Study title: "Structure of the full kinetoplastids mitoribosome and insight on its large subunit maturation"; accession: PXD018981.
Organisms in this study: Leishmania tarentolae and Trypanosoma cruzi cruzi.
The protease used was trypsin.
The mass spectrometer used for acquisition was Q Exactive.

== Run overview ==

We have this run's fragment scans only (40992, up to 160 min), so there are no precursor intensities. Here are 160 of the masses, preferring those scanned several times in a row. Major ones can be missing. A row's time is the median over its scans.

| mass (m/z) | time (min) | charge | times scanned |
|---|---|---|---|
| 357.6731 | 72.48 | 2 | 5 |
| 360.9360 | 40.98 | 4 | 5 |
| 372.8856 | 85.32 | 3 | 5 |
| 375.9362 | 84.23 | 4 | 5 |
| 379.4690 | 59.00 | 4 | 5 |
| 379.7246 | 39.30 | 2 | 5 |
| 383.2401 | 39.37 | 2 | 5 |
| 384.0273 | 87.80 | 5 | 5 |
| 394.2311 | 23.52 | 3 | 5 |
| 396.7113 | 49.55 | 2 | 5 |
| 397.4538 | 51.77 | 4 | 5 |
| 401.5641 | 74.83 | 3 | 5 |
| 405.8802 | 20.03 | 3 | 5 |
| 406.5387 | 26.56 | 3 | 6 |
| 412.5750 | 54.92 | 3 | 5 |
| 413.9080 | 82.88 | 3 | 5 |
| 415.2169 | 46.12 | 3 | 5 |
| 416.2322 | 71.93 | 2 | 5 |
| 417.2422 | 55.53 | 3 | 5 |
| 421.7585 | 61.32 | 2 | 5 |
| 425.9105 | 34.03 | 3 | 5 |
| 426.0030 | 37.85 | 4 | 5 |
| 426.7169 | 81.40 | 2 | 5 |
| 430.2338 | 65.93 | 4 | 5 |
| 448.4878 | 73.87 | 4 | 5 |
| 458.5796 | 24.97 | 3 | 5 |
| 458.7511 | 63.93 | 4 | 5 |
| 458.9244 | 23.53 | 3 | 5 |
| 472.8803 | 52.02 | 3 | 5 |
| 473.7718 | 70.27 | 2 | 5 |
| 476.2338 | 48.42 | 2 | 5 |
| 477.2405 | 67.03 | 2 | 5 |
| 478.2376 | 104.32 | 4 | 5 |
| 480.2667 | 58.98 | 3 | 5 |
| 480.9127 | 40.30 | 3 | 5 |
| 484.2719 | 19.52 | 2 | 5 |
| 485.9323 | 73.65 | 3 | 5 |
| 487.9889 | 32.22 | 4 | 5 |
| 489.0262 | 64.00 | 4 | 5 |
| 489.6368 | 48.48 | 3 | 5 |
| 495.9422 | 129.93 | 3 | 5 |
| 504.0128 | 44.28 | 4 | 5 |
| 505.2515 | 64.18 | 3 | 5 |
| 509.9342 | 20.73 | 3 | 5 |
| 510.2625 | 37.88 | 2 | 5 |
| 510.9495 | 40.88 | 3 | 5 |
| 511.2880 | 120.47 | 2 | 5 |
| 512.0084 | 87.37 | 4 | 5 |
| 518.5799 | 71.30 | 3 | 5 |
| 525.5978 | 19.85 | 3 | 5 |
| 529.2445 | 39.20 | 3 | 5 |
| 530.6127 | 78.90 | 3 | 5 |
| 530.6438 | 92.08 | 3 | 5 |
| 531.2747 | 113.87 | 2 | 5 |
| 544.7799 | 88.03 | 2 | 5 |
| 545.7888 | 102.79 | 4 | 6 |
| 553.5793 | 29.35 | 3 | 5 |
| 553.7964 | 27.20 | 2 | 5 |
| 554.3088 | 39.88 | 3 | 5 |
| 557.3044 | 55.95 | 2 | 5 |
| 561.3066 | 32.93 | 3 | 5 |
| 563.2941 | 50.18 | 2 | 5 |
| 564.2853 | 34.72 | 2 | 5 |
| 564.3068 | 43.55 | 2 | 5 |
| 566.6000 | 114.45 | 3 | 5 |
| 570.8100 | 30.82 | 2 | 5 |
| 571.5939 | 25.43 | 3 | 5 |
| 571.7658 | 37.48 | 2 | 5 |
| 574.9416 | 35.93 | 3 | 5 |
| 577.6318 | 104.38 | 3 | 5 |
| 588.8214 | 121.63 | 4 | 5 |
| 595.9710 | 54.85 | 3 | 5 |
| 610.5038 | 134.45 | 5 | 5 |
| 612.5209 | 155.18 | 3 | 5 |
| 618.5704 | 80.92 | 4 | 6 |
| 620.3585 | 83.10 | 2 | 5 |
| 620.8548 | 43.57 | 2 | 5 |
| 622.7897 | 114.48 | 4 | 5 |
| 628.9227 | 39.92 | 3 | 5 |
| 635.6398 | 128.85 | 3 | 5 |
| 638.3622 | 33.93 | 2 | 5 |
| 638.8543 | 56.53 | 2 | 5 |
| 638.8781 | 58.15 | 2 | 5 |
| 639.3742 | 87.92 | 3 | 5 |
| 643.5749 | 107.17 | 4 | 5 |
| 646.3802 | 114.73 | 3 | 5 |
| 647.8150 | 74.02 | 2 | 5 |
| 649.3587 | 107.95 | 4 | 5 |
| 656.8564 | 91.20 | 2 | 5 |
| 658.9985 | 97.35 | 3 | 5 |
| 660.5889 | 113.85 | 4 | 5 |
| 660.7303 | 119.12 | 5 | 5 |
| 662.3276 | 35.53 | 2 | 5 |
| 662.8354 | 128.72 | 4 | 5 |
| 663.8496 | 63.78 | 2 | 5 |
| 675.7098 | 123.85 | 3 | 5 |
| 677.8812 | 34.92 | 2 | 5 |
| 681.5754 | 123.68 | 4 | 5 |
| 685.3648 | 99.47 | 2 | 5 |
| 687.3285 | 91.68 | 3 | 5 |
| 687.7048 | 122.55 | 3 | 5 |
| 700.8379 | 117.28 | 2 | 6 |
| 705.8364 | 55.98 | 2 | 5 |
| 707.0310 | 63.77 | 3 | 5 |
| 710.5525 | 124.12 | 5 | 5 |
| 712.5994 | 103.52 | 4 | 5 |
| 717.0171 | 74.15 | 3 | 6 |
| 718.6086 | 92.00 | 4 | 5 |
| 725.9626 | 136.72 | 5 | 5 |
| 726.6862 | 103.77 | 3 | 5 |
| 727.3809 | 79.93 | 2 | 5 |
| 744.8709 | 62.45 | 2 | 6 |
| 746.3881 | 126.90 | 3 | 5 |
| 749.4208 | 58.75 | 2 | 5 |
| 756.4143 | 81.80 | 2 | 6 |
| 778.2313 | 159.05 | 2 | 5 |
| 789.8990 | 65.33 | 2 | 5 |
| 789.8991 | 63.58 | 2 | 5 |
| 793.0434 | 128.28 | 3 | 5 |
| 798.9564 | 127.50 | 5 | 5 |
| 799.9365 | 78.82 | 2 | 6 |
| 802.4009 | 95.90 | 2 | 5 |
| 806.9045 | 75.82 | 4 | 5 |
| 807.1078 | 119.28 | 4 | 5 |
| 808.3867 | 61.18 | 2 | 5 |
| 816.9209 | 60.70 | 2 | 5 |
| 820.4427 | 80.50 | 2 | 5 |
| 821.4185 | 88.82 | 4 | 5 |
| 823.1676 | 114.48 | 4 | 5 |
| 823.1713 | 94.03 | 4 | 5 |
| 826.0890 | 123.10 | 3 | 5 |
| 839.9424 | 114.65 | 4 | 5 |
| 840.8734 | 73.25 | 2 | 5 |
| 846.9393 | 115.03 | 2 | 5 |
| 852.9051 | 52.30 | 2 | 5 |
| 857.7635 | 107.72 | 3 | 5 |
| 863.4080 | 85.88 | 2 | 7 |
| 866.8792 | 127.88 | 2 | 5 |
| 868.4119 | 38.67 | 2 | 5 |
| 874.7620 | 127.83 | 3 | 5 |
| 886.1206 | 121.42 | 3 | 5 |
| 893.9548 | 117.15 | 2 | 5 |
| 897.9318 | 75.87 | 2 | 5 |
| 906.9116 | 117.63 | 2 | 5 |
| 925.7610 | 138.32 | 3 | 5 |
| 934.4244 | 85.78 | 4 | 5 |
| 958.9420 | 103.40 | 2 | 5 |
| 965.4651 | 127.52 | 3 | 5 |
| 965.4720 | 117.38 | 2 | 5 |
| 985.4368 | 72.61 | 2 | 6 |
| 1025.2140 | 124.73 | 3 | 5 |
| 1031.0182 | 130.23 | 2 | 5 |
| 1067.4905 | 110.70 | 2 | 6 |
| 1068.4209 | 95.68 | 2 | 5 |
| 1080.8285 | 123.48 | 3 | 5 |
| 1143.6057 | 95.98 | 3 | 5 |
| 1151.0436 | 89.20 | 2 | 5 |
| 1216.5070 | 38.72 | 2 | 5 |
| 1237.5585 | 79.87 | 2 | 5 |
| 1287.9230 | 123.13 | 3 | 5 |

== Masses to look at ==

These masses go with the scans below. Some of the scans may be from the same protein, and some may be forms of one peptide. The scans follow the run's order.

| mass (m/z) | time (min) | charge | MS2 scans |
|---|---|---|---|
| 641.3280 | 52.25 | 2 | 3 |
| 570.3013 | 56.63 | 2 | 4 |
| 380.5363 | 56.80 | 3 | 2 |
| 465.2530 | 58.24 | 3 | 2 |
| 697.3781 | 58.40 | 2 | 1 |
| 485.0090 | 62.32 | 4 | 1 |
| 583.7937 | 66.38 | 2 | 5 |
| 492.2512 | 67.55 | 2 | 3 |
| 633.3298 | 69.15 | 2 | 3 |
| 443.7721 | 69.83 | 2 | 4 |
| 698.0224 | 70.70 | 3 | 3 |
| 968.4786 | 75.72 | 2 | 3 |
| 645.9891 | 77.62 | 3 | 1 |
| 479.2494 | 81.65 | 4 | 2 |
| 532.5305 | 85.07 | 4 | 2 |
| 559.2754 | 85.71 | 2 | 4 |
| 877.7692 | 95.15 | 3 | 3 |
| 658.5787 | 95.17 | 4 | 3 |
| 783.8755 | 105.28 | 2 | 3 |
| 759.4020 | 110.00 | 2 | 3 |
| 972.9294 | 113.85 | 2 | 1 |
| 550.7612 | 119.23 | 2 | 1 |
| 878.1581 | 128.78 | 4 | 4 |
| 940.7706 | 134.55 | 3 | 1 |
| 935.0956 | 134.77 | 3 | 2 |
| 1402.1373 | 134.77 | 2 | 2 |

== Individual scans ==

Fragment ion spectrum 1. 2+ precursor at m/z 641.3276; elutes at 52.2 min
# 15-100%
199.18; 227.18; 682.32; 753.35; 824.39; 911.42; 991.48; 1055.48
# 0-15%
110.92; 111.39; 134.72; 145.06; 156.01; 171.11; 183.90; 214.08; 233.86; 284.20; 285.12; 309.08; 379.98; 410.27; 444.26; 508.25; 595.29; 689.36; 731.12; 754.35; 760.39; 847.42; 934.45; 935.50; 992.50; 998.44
Rank 1: LLGSSAASSSM(+15.99)VR
Probability correct: 99%
Peaks accounted for:
- internal GS, 145.06
- internal LG, 171.11
- a2, 199.18
- b2, 227.18
- b3, 284.20
- y4-CH4SO, 444.26
- y4, 508.25
- y5, 595.29
- y6, 682.32
- y7-CH4SO, 689.36
- y7, 753.35
- y8-CH4SO, 760.39
- y8, 824.39
- y9-CH4SO, 847.42
- y9, 911.42
- y11-CH4SO, 991.48
- y11, 1055.48

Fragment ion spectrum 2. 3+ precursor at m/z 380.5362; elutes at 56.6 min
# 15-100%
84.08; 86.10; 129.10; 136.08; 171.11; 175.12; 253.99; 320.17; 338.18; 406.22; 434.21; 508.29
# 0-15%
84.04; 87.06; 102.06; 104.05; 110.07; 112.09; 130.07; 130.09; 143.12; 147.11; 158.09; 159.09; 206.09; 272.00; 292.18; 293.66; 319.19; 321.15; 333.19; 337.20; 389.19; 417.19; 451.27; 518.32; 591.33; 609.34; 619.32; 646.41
Rank 1: RYNPTGLYR
Probability correct: 99%
Peaks accounted for:
- Imm-L/I, 86.10
- Imm-N, 87.06
- Imm-R-NH3, 112.09
- Imm-Y, 136.08
- internal GL-CO, 143.12
- y1-NH3, 158.09
- internal GL, 171.11
- y1, 175.12
- a2, 292.18
- b2, 320.17
- y2-NH3, 321.15
- y2, 338.18
- a3, 406.22
- b3-NH3, 417.19
- b3, 434.21
- y3, 451.27
- y4, 508.29
- y5-H2O, 591.33
- y5, 609.34

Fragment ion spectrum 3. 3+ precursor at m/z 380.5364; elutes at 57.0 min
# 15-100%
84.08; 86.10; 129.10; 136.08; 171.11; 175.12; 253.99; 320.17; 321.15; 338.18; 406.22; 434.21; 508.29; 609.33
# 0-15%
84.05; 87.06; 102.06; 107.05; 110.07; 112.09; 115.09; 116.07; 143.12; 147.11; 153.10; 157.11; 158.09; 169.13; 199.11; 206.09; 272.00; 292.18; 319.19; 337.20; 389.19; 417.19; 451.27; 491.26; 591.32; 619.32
Same precursor as scan 2 and at about the same time. Shared peaks include scan 2's b2, b3, y1, y2, y3, y4 and y5.
Rank 1: RYNPTGLYR
Probability correct: 99%
Peaks accounted for:
- Imm-L/I, 86.10
- Imm-N, 87.06
- Imm-R-NH3, 112.09
- Imm-Y, 136.08
- internal GL-CO, 143.12
- y1-H2O, 157.11
- y1-NH3, 158.09
- internal GL, 171.11
- y1, 175.12
- internal PT, 199.11
- a2, 292.18
- b2, 320.17
- y2-NH3, 321.15
- y2, 338.18
- a3, 406.22
- b3-NH3, 417.19
- b3, 434.21
- y3, 451.27
- y4-NH3, 491.26
- y4, 508.29
- y5, 609.33

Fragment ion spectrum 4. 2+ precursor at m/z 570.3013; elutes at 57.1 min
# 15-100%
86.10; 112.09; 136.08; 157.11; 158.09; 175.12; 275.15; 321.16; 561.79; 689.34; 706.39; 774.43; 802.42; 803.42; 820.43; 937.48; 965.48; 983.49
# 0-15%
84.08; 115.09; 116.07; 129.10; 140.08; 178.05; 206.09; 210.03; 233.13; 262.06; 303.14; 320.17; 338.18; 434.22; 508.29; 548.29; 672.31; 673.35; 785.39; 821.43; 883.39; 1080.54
The same neutral mass as scan 3, at another charge and at about the same time. Recurring here: that scan's b2, b3, y1, y2 and y4.
Rank 1: RYNPTGLYR
Probability correct: 99%
Peaks accounted for:
- Imm-L/I, 86.10
- Imm-R-NH3, 112.09
- Imm-Y, 136.08
- y1-H2O, 157.11
- y1-NH3, 158.09
- y1, 175.12
- b2-NH3, 303.14
- b2, 320.17
- y2-NH3, 321.16
- y2, 338.18
- b3, 434.22
- y4, 508.29
- precursor-NH3^2+, 561.79
- b6-NH3, 672.31
- b6, 689.34
- y6, 706.39
- a7, 774.43
- b7, 802.42
- y7, 820.43
- b8, 965.48
- y8, 983.49

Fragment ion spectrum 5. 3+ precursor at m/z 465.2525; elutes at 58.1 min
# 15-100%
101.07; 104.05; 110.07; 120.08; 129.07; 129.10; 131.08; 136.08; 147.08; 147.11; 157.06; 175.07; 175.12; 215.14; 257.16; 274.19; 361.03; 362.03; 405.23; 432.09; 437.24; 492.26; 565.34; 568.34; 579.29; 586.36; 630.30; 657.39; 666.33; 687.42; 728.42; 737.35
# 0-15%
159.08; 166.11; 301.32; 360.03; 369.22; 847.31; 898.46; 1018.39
Rank 1: KLLGSSAASSSMVR
Probability correct: 99%
Peaks accounted for:
- Imm-M, 104.05
- internal SA-CO, 131.08
- internal SS-CO, 147.08
- internal SS-H2O, 157.06
- internal SA, 159.08
- internal SS, 175.07
- y1, 175.12
- y2-NH3, 257.16
- y2, 274.19
- y3, 405.23
- y4, 492.26
- b6-H2O, 568.34
- y5, 579.29
- b6, 586.36
- b7, 657.39
- y6, 666.33
- b8, 728.42
- y7, 737.35

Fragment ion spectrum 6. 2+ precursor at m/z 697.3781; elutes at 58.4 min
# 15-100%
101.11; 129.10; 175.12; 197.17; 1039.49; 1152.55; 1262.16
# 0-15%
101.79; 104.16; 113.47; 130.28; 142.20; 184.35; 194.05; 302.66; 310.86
Rank 1: KLLGSSAASSSMVR
Probability correct: 60%
Peaks accounted for:
- a1, 101.11
- y1, 175.12
- y11, 1039.49
- y12, 1152.55

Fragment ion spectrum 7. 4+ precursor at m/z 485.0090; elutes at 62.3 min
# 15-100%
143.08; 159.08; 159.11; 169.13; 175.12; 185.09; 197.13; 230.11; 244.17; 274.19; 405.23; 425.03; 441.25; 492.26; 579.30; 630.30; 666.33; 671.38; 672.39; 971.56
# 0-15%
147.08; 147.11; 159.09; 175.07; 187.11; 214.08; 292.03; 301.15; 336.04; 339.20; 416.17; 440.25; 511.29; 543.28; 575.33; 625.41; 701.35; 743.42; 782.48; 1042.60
Compared with scan 5, this peptide measures about 543.27 Da heavier. Recurring here: scan 5's y1, y2, y3, y4, y5 and y6.
Rank 1: SAAADKKLLGSSAASSSMVR
Probability correct: 99%
Peaks accounted for:
- internal AA, 143.08
- internal SS-CO, 147.08
- b2, 159.08
- internal SS, 175.07
- y1, 175.12
- b3, 230.11
- y2, 274.19
- b4, 301.15
- y3, 405.23
- b5, 416.17
- b9-NH3^2+, 441.25
- y4, 492.26
- y5, 579.30
- y6, 666.33
- b11, 1042.60

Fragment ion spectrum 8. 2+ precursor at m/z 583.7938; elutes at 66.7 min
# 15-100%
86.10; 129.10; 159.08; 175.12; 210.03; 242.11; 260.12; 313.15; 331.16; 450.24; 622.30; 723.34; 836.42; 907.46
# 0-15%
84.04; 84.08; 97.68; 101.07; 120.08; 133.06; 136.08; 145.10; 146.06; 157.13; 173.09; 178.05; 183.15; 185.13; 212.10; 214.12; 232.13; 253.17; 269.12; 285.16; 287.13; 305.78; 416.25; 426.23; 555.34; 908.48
Rank 1: TGTAITGDFQR
Probability correct: 99%
Peaks accounted for:
- Imm-Q-NH3, 84.04
- Imm-L/I, 86.10
- Imm-Q, 101.07
- Imm-F, 120.08
- internal TA-CO, 145.10
- internal AI-CO, 157.13
- b2, 159.08
- internal TA, 173.09
- y1, 175.12
- internal AI, 185.13
- a3, 232.13
- b3-H2O, 242.11
- b3, 260.12
- b4-H2O, 313.15
- b4, 331.16
- b5-H2O, 426.23
- y3, 450.24
- y5, 622.30
- y6, 723.34
- y7, 836.42
- y8, 907.46

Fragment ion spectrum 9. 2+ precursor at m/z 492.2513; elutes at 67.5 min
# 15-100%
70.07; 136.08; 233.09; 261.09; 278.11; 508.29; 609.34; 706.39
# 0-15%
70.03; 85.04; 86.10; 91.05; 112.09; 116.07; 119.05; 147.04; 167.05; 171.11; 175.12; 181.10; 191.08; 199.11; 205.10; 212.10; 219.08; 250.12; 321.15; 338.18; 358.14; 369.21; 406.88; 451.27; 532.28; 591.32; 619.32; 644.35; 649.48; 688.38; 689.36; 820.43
Relative to scan 2, this peptide measures about 156.10 Da lighter. Recurring here: that scan's y1, y2, y3, y4 and y5. Moved by the same mass: scan 2's b3 to 278.11 (b2 here).
Rank 1: YNPTGLYR
Probability correct: 99%
Peaks accounted for:
- Imm-P, 70.07
- Imm-L/I, 86.10
- Imm-R-NH3, 112.09
- Imm-Y, 136.08
- internal GL, 171.11
- y1, 175.12
- internal PT-H2O, 181.10
- internal PT, 199.11
- internal NP, 212.10
- a2, 250.12
- b2-NH3, 261.09
- b2, 278.11
- y2-NH3, 321.15
- y2, 338.18
- b3-NH3, 358.14
- internal PTGL, 369.21
- y3, 451.27
- y4, 508.29
- internal PTGLY, 532.28
- y5-H2O, 591.32
- y5, 609.34
- y6-H2O, 688.38
- y6-NH3, 689.36
- y6, 706.39
- y7, 820.43

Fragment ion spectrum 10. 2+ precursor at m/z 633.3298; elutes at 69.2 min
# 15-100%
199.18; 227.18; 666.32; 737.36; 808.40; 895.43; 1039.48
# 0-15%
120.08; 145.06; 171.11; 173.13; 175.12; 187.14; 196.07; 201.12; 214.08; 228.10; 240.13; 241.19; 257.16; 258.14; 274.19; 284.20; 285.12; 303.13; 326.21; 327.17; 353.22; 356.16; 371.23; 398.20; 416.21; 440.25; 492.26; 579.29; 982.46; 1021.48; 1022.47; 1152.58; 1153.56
Compared with scan 1, this peptide measures about 16.00 Da lighter. The peaks in common include that scan's b2 and b3. Moved by the same mass: that scan's y4 to 492.26, y5 to 579.29, y6 to 666.32, y7 to 737.36, y8 to 808.40.
Rank 1: LLGSSAASSSMVR
Probability correct: 99%
Peaks accounted for:
- internal GS, 145.06
- internal LG, 171.11
- y1, 175.12
- a2, 199.18
- b2, 227.18
- internal LGS-H2O, 240.13
- y2-NH3, 257.16
- internal LGS, 258.14
- y2, 274.19
- b3, 284.20
- internal GSSA, 303.13
- b4-H2O, 353.22
- b4, 371.23
- b5-H2O, 440.25
- y4, 492.26
- y5, 579.29
- y6, 666.32
- y7, 737.36
- y8, 808.40
- y9, 895.43
- y10, 982.46
- y11-H2O, 1021.48
- y11-NH3, 1022.47
- y11, 1039.48
- y12, 1152.58

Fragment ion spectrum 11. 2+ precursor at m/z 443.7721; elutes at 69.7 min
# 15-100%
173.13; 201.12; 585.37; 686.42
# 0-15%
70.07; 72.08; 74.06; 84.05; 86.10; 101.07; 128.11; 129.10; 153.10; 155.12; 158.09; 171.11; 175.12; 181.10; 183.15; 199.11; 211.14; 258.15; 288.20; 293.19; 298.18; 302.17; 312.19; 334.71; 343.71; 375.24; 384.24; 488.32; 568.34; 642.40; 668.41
Rank 1: TVTPLSIR
Probability correct: 99%
Peaks accounted for:
- Imm-P, 70.07
- Imm-V, 72.08
- a1, 74.06
- Imm-L/I, 86.10
- y1-NH3, 158.09
- internal TP-CO, 171.11
- a2, 173.13
- y1, 175.12
- internal TP-H2O, 181.10
- internal PL-CO, 183.15
- internal TP, 199.11
- b2, 201.12
- internal PL, 211.14
- y2, 288.20
- y5^2+, 293.19
- internal VTP, 298.18
- b3, 302.17
- internal TPL, 312.19
- y6-H2O^2+, 334.71
- y6^2+, 343.71
- y3, 375.24
- y7-H2O^2+, 384.24
- y4, 488.32
- y5-NH3, 568.34
- y5, 585.37
- y6-H2O, 668.41
- y6, 686.42

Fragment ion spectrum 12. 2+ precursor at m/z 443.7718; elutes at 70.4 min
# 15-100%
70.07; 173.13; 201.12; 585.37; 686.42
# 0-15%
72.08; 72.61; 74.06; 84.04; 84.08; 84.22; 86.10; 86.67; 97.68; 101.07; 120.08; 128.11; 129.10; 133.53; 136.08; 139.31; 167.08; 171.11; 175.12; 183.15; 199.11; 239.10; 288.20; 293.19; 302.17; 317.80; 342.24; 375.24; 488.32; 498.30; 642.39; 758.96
The same precursor as scan 11. The peaks in common include scan 11's b3, y1, y2, y3, y4, y5, y5^2+ and y6.
Rank 1: TVTPLSIR
Probability correct: 99%
Peaks accounted for:
- Imm-P, 70.07
- Imm-V, 72.08
- a1, 74.06
- Imm-L/I, 86.10
- internal TP-CO, 171.11
- a2, 173.13
- y1, 175.12
- internal TP, 199.11
- b2, 201.12
- y2, 288.20
- y5^2+, 293.19
- b3, 302.17
- y3, 375.24
- y4, 488.32
- y5, 585.37
- y6, 686.42

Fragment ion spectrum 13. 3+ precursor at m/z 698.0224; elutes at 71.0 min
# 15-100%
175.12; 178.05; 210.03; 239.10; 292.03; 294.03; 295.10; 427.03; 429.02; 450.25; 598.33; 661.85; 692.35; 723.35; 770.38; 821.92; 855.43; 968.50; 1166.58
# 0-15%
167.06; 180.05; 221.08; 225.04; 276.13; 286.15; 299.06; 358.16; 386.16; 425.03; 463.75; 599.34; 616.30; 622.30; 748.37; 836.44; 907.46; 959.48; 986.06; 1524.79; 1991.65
Against scan 8, the neutral mass is about 925.47 Da heavier. Recurring here: that scan's y1, y3, y5, y6, y7 and y8.
Rank 1: RLAAGEGDRTGTAITGDFQR
Probability correct: 99%
Peaks accounted for:
- y1, 175.12
- internal FQ, 276.13
- y2-NH3, 286.15
- y3, 450.25
- b9^2+, 463.75
- b6, 598.33
- y5, 622.30
- y12^2+, 661.85
- precursor-NH3^3+, 692.35
- y6, 723.35
- b8, 770.38
- b17^2+, 821.92
- y7, 836.44
- y8, 907.46
- b19^2+, 959.48
- y19^2+, 968.50
- y11, 1166.58

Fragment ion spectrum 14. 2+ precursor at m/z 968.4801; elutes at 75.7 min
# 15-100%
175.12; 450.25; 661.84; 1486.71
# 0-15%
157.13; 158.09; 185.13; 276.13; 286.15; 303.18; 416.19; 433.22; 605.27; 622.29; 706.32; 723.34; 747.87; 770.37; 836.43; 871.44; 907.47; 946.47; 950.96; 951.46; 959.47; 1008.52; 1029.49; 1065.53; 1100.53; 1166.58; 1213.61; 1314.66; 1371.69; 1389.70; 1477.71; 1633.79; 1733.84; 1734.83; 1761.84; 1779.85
Compared with scan 13, this peptide measures about 156.10 Da lighter. Shared peaks include that scan's y1, y3, y5, y6, y7, y8, y11 and y12^2+.
Rank 1: LAAGEGDRTGTAITGDFQR
Probability correct: 99%
Peaks accounted for:
- a2, 157.13
- y1-NH3, 158.09
- y1, 175.12
- b2, 185.13
- internal FQ, 276.13
- y2-NH3, 286.15
- y2, 303.18
- y3-NH3, 433.22
- y3, 450.25
- y5-NH3, 605.27
- y5, 622.29
- y12^2+, 661.84
- y6-NH3, 706.32
- y6, 723.34
- y14^2+, 747.87
- b8, 770.37
- y7, 836.43
- y8, 907.47
- precursor-H2O^2+, 959.47
- y9, 1008.52
- b11, 1029.49
- y10, 1065.53
- b12, 1100.53
- y11, 1166.58
- b13, 1213.61
- b14, 1314.66
- b15, 1371.69
- y14-NH3, 1477.71
- b16, 1486.71
- b17, 1633.79
- y17-H2O, 1733.84
- y17-H2O iso1, 1734.83
- b18, 1761.84

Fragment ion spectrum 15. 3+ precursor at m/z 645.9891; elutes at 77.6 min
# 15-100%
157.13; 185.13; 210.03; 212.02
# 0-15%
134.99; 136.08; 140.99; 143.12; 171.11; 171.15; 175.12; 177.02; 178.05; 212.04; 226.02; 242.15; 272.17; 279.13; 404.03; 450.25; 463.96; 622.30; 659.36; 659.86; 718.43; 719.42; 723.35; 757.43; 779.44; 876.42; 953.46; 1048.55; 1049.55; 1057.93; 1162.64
The same neutral mass as scan 14, at another charge, but 2 min later. The peaks in common include scan 14's b2, y1, y3, y5 and y6.
Rank 1: LAAGEGDRTGTAITGDFQR
Probability correct: 90%
Peaks accounted for:
- a2, 157.13
- y1, 175.12
- b2, 185.13
- y3, 450.25
- y5, 622.30
- y6, 723.35
- y17^2+, 876.42

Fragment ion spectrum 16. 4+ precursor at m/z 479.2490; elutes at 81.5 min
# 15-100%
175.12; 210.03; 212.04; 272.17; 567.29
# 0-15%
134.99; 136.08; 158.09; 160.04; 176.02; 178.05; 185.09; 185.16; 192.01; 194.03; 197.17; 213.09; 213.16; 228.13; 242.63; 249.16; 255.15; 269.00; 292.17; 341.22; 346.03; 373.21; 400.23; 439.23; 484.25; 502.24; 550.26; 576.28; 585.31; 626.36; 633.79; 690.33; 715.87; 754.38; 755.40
Rank 1: IVQYHRQPFFNPDPR
Probability correct: 90%
Peaks accounted for:
- Imm-Y, 136.08
- y1-NH3, 158.09
- y1, 175.12
- internal PD-CO, 185.09
- a2, 185.16
- internal PD, 213.09
- b2, 213.16
- internal VQ, 228.13
- y4^2+, 242.63
- y2-NH3, 255.15
- y2, 272.17
- b3, 341.22
- y4, 484.25
- b11^2+, 715.87

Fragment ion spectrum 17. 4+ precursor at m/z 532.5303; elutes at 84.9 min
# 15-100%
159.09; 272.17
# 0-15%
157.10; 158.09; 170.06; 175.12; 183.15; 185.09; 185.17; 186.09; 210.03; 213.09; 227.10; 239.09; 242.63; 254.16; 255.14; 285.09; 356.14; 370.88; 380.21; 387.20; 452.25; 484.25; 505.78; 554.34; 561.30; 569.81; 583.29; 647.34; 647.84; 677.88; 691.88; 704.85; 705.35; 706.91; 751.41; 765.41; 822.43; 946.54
Compared with scan 16, the neutral mass is about 213.13 Da heavier. The peaks in common include that scan's y1, y2, y4 and y4^2+. Moved by the same mass, divided by the ion's charge: scan 16's b3 to 554.34 (b5 here), b11^2+ to 822.43 (b13^2+ here).
Rank 1: GRIVQYHRQPFFNPDPR
Probability correct: 99%
Peaks accounted for:
- y1-NH3, 158.09
- y1, 175.12
- internal PD-CO, 185.09
- internal PD, 213.09
- y4^2+, 242.63
- y2-H2O, 254.16
- y2-NH3, 255.14
- y2, 272.17
- b9^3+, 380.21
- y3, 387.20
- y4, 484.25
- b8^2+, 505.78
- b5, 554.34
- b9-NH3^2+, 561.30
- b9^2+, 569.81
- b11^2+, 691.88
- b12^2+, 765.41
- b13^2+, 822.43

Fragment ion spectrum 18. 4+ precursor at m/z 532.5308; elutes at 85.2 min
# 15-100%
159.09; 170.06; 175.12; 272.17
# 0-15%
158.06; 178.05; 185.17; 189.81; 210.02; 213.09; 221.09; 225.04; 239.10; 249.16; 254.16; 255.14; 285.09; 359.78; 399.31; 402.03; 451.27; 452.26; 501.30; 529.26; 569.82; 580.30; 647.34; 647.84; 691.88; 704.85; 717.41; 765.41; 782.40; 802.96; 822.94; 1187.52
Same precursor as scan 17 and at about the same time. Recurring here: that scan's b9^2+, b11^2+, b12^2+, y1 and y2.
Rank 1: GRIVQYHRQPFFNPDPR
Probability correct: 90%
Peaks accounted for:
- y1, 175.12
- y2-H2O, 254.16
- y2-NH3, 255.14
- y2, 272.17
- b9^2+, 569.82
- b11^2+, 691.88
- b6, 717.41
- b12^2+, 765.41

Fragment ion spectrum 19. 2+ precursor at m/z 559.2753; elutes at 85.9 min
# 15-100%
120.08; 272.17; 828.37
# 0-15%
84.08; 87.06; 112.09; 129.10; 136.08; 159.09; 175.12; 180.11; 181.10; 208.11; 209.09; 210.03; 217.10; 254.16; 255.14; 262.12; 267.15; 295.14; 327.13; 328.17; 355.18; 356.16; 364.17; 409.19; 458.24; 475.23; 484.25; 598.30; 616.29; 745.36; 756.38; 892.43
Relative to scan 16, the neutral mass is about 796.43 Da lighter. The peaks in common include that scan's y1, y2 and y4.
Rank 1: QPFFNPDPR
Probability correct: 99%
Peaks accounted for:
- Imm-N, 87.06
- Imm-R-NH3, 112.09
- Imm-F, 120.08
- y1, 175.12
- b2-H2O, 208.11
- b2-NH3, 209.09
- y2-H2O, 254.16
- y2-NH3, 255.14
- internal FN, 262.12
- internal FF-CO, 267.15
- y2, 272.17
- internal FF, 295.14
- internal NPD, 327.13
- b3-H2O, 355.18
- b3-NH3, 356.16
- internal FFN, 409.19
- y4, 484.25
- y5, 598.30
- b5-H2O, 616.29
- y6, 745.36
- b7-H2O, 828.37
- y7, 892.43

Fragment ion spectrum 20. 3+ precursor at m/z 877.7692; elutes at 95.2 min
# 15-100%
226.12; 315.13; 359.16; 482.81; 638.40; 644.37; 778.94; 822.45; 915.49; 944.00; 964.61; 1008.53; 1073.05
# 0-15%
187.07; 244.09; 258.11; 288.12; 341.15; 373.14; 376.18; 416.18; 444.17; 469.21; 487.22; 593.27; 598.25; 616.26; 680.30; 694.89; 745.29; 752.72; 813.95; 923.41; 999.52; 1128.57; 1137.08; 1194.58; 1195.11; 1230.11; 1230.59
Rank 1: ATADQEEGWSPATHADGLRPGLPVR
Probability correct: 99%
Peaks accounted for:
- internal AD, 187.07
- b3-H2O, 226.12
- internal DQ, 244.09
- internal QE, 258.11
- internal TAD, 288.12
- internal ADQ, 315.13
- b4-H2O, 341.15
- b4, 359.16
- internal DQE, 373.14
- internal TADQ, 416.18
- internal ADQE, 444.17
- b5-H2O, 469.21
- y9^2+, 482.81
- b5, 487.22
- internal PATHAD, 593.27
- b6-H2O, 598.25
- b6, 616.26
- y6, 638.40
- y12^2+, 644.37
- y13^2+, 694.89
- b7, 745.29
- y15^2+, 778.94
- y16^2+, 822.45
- y17^2+, 915.49
- y18^2+, 944.00
- y9, 964.61
- y19-H2O^2+, 999.52
- y19^2+, 1008.53
- y20^2+, 1073.05
- y21^2+, 1137.08
- y22^2+, 1194.58
- y23^2+, 1230.11

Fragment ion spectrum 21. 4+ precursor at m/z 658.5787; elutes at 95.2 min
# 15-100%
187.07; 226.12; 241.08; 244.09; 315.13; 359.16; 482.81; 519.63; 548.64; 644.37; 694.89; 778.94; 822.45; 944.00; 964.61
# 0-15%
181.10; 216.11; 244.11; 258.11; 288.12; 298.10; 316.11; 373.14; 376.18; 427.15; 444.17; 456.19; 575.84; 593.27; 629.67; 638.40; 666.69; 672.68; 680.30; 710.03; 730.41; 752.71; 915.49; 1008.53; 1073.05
Same neutral mass as scan 20, at another charge and at about the same time. Recurring here: that scan's y12^2+, y13^2+, y15^2+, y16^2+, y17^2+, y18^2+, y19^2+ and y20^2+.
Rank 1: ATADQEEGWSPATHADGLRPGLPVR
Probability correct: 99%
Peaks accounted for:
- internal AD, 187.07
- internal GW-CO, 216.11
- b3-H2O, 226.12
- internal GW, 244.11
- internal QE, 258.11
- internal TAD, 288.12
- internal EEG-H2O, 298.10
- internal ADQ, 315.13
- internal EEG, 316.11
- b4, 359.16
- internal DQE, 373.14
- internal ADQE, 444.17
- y9^2+, 482.81
- y15^3+, 519.63
- y16^3+, 548.64
- y11^2+, 575.84
- internal PATHAD, 593.27
- y18^3+, 629.67
- y6, 638.40
- y12^2+, 644.37
- y19^3+, 672.68
- y13^2+, 694.89
- y14^2+, 730.41
- y15^2+, 778.94
- y16^2+, 822.45
- y17^2+, 915.49
- y18^2+, 944.00
- y9, 964.61
- y19^2+, 1008.53
- y20^2+, 1073.05

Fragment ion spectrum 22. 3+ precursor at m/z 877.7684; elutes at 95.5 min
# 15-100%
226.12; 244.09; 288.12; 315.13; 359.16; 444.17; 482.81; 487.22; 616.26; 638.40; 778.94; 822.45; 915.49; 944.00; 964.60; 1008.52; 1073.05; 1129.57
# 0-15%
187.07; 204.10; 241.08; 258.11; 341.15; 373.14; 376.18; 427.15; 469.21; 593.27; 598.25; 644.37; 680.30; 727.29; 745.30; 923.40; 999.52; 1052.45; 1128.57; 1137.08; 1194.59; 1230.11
The same neutral mass as scan 21, at another charge and at about the same time. The peaks in common include that scan's y9^2+, y12^2+, y15^2+, y16^2+, y17^2+, y18^2+, y19^2+ and y20^2+.
Rank 1: ATADQEEGWSPATHADGLRPGLPVR
Probability correct: 99%
Peaks accounted for:
- internal AD, 187.07
- b3-H2O, 226.12
- internal DQ, 244.09
- internal QE, 258.11
- internal TAD, 288.12
- internal ADQ, 315.13
- b4-H2O, 341.15
- b4, 359.16
- internal DQE, 373.14
- internal ADQE, 444.17
- b5-H2O, 469.21
- y9^2+, 482.81
- b5, 487.22
- internal PATHAD, 593.27
- b6-H2O, 598.25
- b6, 616.26
- y6, 638.40
- y12^2+, 644.37
- b7-H2O, 727.29
- b7, 745.30
- y15^2+, 778.94
- y16^2+, 822.45
- y17^2+, 915.49
- y18^2+, 944.00
- y9, 964.60
- y19-H2O^2+, 999.52
- y19^2+, 1008.52
- y20^2+, 1073.05
- y21-NH3^2+, 1128.57
- y21^2+, 1137.08
- y22^2+, 1194.59
- y23^2+, 1230.11

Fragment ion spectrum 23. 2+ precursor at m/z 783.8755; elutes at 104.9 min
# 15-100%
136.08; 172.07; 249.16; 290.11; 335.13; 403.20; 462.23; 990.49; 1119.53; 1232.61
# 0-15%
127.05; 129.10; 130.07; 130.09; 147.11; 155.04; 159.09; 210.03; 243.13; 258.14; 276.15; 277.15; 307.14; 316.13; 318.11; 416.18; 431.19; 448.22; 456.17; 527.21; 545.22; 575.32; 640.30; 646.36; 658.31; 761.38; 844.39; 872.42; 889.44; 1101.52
Rank 1: GNYIETQDAIWEK
Probability correct: 99%
Peaks accounted for:
- y1-H2O, 129.10
- y1-NH3, 130.09
- Imm-Y, 136.08
- y1, 147.11
- b2-NH3, 155.04
- Imm-W, 159.09
- b2, 172.07
- internal IE, 243.13
- internal YI-CO, 249.16
- y2-H2O, 258.14
- y2, 276.15
- internal YI, 277.15
- a3, 307.14
- internal WE, 316.13
- b3-NH3, 318.11
- b3, 335.13
- internal TQDA, 416.18
- b4-NH3, 431.19
- b4, 448.22
- y3, 462.23
- y4, 575.32
- y5, 646.36
- y6, 761.38
- y7-NH3, 872.42
- y7, 889.44
- y8, 990.49
- y9-H2O, 1101.52
- y9, 1119.53
- y10, 1232.61

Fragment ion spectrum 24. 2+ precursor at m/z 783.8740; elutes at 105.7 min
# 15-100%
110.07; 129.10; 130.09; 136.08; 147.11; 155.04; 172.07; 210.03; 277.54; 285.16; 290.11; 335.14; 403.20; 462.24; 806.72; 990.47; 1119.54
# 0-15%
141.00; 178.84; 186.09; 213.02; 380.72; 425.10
The same precursor as scan 23. Recurring here: that scan's b2, b3, y1, y3, y8 and y9.
Rank 1: GNYIETQDAIWEK
Probability correct: 99%
Peaks accounted for:
- y1-H2O, 129.10
- y1-NH3, 130.09
- Imm-Y, 136.08
- y1, 147.11
- b2-NH3, 155.04
- b2, 172.07
- b3, 335.14
- y3, 462.24
- y8, 990.47
- y9, 1119.54

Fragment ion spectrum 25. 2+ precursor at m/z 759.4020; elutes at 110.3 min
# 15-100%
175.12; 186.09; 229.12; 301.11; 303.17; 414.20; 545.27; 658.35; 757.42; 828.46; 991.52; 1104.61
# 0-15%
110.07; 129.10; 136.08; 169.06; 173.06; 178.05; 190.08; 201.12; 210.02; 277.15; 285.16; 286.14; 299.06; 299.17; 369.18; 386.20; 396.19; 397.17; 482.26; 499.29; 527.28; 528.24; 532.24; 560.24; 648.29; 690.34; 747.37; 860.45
Rank 1: LDGQLYAVLPGSER
Probability correct: 99%
Peaks accounted for:
- Imm-Y, 136.08
- internal DG, 173.06
- y1, 175.12
- internal GQ, 186.09
- a2, 201.12
- b2, 229.12
- internal LY, 277.15
- b3, 286.14
- internal GQL, 299.17
- internal DGQ, 301.11
- a4, 386.20
- b4-H2O, 396.19
- b4-NH3, 397.17
- b4, 414.20
- a5, 499.29
- b5, 527.28
- y5-NH3, 528.24
- y5, 545.27
- y6, 658.35
- b6, 690.34
- y7, 757.42
- y8, 828.46
- b8, 860.45
- y9, 991.52
- y10, 1104.61

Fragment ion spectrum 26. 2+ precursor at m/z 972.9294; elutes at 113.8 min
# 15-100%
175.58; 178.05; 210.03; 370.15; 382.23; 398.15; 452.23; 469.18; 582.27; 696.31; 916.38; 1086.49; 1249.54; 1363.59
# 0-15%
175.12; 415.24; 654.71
Rank 1: YN(-17.03)HALNYGIGEYDYNR
Probability correct: 70%
Peaks accounted for:
- y1, 175.12
- a3, 370.15
- b3, 398.15
- y3, 452.23
- b4, 469.18
- b5, 582.27
- b6, 696.31
- y10, 1249.54
- y11, 1363.59

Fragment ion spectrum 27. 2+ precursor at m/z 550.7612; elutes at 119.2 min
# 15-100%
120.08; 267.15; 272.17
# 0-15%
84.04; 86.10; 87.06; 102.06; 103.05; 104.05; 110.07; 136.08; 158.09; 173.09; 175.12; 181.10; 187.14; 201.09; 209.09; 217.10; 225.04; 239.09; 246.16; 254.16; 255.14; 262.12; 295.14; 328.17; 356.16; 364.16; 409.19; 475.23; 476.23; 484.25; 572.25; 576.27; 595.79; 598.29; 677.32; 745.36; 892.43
Relative to scan 19, the neutral mass is about 17.03 Da lighter. The peaks in common include that scan's y1, y2, y4, y5, y6 and y7.
Rank 1: (-17.03)-QPFFNPDPR
Probability correct: 99%
Peaks accounted for:
- a1, 84.04
- Imm-N, 87.06
- Imm-F, 120.08
- y1-NH3, 158.09
- y1, 175.12
- a2, 181.10
- b2, 209.09
- y2-H2O, 254.16
- y2-NH3, 255.14
- internal FN, 262.12
- internal FF-CO, 267.15
- y2, 272.17
- internal FF, 295.14
- a3, 328.17
- b3, 356.16
- internal FFN, 409.19
- y4, 484.25
- y5, 598.29
- y6, 745.36
- y7, 892.43

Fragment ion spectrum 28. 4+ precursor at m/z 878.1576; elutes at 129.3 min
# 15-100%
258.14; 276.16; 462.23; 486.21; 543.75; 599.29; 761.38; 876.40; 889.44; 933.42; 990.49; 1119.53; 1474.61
Relative to scan 23, this peptide measures about 1942.86 Da heavier. The peaks in common include that scan's y2, y3, y6, y7, y8 and y9.
Rank 1: YNHALNYGIGEYDYNRGNYIETQDAIWEK
Probability correct: 90%
Peaks accounted for:
- y2-H2O, 258.14
- y2, 276.16
- y3, 462.23
- b4, 486.21
- b10-NH3^2+, 543.75
- b5, 599.29
- y6, 761.38
- b7, 876.40
- y7, 889.44
- b8, 933.42
- y8, 990.49
- y9, 1119.53

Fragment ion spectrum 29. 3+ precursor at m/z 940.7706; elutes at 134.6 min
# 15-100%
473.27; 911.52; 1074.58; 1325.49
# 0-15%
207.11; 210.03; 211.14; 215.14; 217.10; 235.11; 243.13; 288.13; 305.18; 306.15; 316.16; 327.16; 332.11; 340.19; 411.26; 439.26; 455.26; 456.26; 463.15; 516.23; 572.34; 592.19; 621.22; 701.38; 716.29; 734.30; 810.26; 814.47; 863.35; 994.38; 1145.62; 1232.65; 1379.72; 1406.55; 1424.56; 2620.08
Rank 1: LESGESMEM(+15.99)TDDVFSAYPLEVPASAK via the M+1 peak
Probability correct: 90%
Peaks accounted for:
- internal FS-CO, 207.11
- internal PL, 211.14
- a2, 215.14
- internal FS-H2O, 217.10
- internal FS, 235.11
- b2, 243.13
- internal FSA-H2O, 288.13
- y3, 305.18
- internal FSA, 306.15
- internal PASA, 327.16
- internal TDD, 332.11
- internal PLE, 340.19
- internal PLEV, 439.26
- y5-H2O, 455.26
- y9^2+, 456.26
- y5, 473.27
- b5, 516.23
- y6, 572.34
- y7, 701.38
- b7-H2O, 716.29
- b7, 734.30
- y8, 814.47
- b8, 863.35
- y9, 911.52
- y10, 1074.58
- y11, 1145.62
- y12, 1232.65
- y13, 1379.72

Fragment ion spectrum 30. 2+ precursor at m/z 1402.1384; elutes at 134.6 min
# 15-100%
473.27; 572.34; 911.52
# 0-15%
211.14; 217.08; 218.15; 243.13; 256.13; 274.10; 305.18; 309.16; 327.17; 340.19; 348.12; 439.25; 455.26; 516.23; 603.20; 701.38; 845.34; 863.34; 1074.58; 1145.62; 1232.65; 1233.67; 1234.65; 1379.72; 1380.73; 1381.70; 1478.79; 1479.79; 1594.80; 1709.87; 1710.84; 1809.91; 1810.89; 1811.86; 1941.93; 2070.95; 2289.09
Rank 1: LESGESMEMTDDVFSAYPLEVPASAK
Probability correct: 99%
Peaks accounted for:
- internal PL, 211.14
- internal ES, 217.08
- y2, 218.15
- b2, 243.13
- internal PAS, 256.13
- internal ESG, 274.10
- y3, 305.18
- internal PASA, 327.17
- internal PLE, 340.19
- internal ESM, 348.12
- internal PLEV, 439.25
- y5-H2O, 455.26
- y5, 473.27
- b5, 516.23
- y6, 572.34
- y7, 701.38
- b8-H2O, 845.34
- b8, 863.34
- y9, 911.52
- y10, 1074.58
- y11, 1145.62
- y12, 1232.65
- y13, 1379.72
- y13 iso1, 1380.73
- y14, 1478.79
- y14 iso1, 1479.79

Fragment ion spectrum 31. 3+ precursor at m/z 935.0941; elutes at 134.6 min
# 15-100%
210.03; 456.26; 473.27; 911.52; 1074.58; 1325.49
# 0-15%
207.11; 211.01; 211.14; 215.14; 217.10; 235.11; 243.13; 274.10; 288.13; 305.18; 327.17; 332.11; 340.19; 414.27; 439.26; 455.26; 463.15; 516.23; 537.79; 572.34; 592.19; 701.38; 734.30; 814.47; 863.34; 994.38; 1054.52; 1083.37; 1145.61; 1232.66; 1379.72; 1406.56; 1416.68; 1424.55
Same neutral mass as scan 30, in a different charge state and at about the same time. The peaks in common include that scan's y5, y6, y7, y9, y10, y11, y12 and y13.
Rank 1: LESGESMEMTDDVFSAYPLEVPASAK
Probability correct: 99%
Peaks accounted for:
- internal FS-CO, 207.11
- internal PL, 211.14
- a2, 215.14
- internal FS-H2O, 217.10
- internal FS, 235.11
- b2, 243.13
- internal ESG, 274.10
- y3, 305.18
- internal PASA, 327.17
- internal TDD, 332.11
- internal PLE, 340.19
- internal PLEV, 439.26
- y5-H2O, 455.26
- y9^2+, 456.26
- internal MTDD, 463.15
- y5, 473.27
- b5, 516.23
- y10^2+, 537.79
- y6, 572.34
- y7, 701.38
- b7, 734.30
- y8, 814.47
- b8, 863.34
- y9, 911.52
- b9, 994.38
- y10, 1074.58
- y11, 1145.61
- y12, 1232.66
- b12, 1325.49
- y13, 1379.72
- b13, 1424.55

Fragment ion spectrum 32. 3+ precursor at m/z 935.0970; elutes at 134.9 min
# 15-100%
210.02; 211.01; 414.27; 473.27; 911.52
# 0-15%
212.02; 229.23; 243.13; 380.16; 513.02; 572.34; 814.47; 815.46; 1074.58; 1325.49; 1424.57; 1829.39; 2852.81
The same neutral mass as scan 30, in a different charge state and at about the same time. The peaks in common include scan 30's b2, y5, y6, y9 and y10.
Rank 1: LESGESMEMTDDVFSAYPLEVPASAK
Probability correct: 90%
Peaks accounted for:
- b2, 243.13
- y5, 473.27
- y6, 572.34
- y8, 814.47
- y9, 911.52
- y10, 1074.58
- b12, 1325.49
- b13, 1424.57

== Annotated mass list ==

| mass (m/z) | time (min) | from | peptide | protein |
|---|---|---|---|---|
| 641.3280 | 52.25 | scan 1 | LLGSSAASSSM(+15.99)VR | Uncharacterized protein (A0A640KKQ5) |
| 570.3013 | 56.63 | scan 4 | RYNPTGLYR | Uncharacterized protein (A0A640KKQ5) |
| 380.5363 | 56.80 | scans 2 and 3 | RYNPTGLYR | Uncharacterized protein (A0A640KKQ5) |
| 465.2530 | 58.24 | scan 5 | KLLGSSAASSSMVR | Uncharacterized protein (A0A640KKQ5) |
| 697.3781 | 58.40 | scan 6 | KLLGSSAASSSMVR (uncertain) | Uncharacterized protein (A0A640KKQ5), if the peptide is right |
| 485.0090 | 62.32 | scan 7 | SAAADKKLLGSSAASSSMVR | Uncharacterized protein (A0A640KKQ5) |
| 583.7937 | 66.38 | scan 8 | TGTAITGDFQR | Uncharacterized protein (A0A640KKQ5) |
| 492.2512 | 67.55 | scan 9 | YNPTGLYR | Uncharacterized protein (A0A640KKQ5) |
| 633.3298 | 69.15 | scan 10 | LLGSSAASSSMVR | Uncharacterized protein (A0A640KKQ5) |
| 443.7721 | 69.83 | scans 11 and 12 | TVTPLSIR | Uncharacterized protein (A0A640KKQ5) |
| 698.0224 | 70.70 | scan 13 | RLAAGEGDRTGTAITGDFQR | Uncharacterized protein (A0A640KKQ5) |
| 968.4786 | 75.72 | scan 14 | LAAGEGDRTGTAITGDFQR | Uncharacterized protein (A0A640KKQ5) |
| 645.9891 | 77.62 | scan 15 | LAAGEGDRTGTAITGDFQR | Uncharacterized protein (A0A640KKQ5) |
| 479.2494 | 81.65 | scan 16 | IVQYHRQPFFNPDPR | Uncharacterized protein (A0A640KKQ5) |
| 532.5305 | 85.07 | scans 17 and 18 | GRIVQYHRQPFFNPDPR | Uncharacterized protein (A0A640KKQ5) |
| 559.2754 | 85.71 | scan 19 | QPFFNPDPR | Uncharacterized protein (A0A640KKQ5) |
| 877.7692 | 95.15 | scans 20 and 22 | ATADQEEGWSPATHADGLRPGLPVR | Uncharacterized protein (A0A640KKQ5) |
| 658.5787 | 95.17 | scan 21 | ATADQEEGWSPATHADGLRPGLPVR | Uncharacterized protein (A0A640KKQ5) |
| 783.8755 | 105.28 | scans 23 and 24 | GNYIETQDAIWEK | Uncharacterized protein (A0A640KKQ5) |
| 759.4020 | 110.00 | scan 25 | LDGQLYAVLPGSER | Uncharacterized protein (A0A640KKQ5) |
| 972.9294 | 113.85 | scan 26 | YN(-17.03)HALNYGIGEYDYNR (uncertain) | Uncharacterized protein (A0A640KKQ5), if the peptide is right |
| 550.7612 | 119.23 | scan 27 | (-17.03)-QPFFNPDPR | Uncharacterized protein (A0A640KKQ5) |
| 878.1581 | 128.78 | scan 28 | YNHALNYGIGEYDYNRGNYIETQDAIWEK | Uncharacterized protein (A0A640KKQ5) |
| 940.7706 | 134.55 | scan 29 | LESGESMEM(+15.99)TDDVFSAYPLEVPASAK via the M+1 peak | Uncharacterized protein (A0A640KKQ5) |
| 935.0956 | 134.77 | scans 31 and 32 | LESGESMEMTDDVFSAYPLEVPASAK | Uncharacterized protein (A0A640KKQ5) |
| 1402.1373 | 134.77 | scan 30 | LESGESMEMTDDVFSAYPLEVPASAK | Uncharacterized protein (A0A640KKQ5) |

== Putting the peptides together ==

- Scans 1, 2, 3, 4, 5, 7, 8, 9, 10, 11, 12, 13, 14, 15, 16, 17, 18, 19, 20, 21, 22, 23, 24, 25, 27, 28, 29, 30, 31 and 32: 17 peptides of Uncharacterized protein (LtaPh_2719700, A0A640KKQ5). These scans cover residues 812-933, 937-973 and 1013-1021 of its 1249 residues. Scans 6 and 26 may belong here too.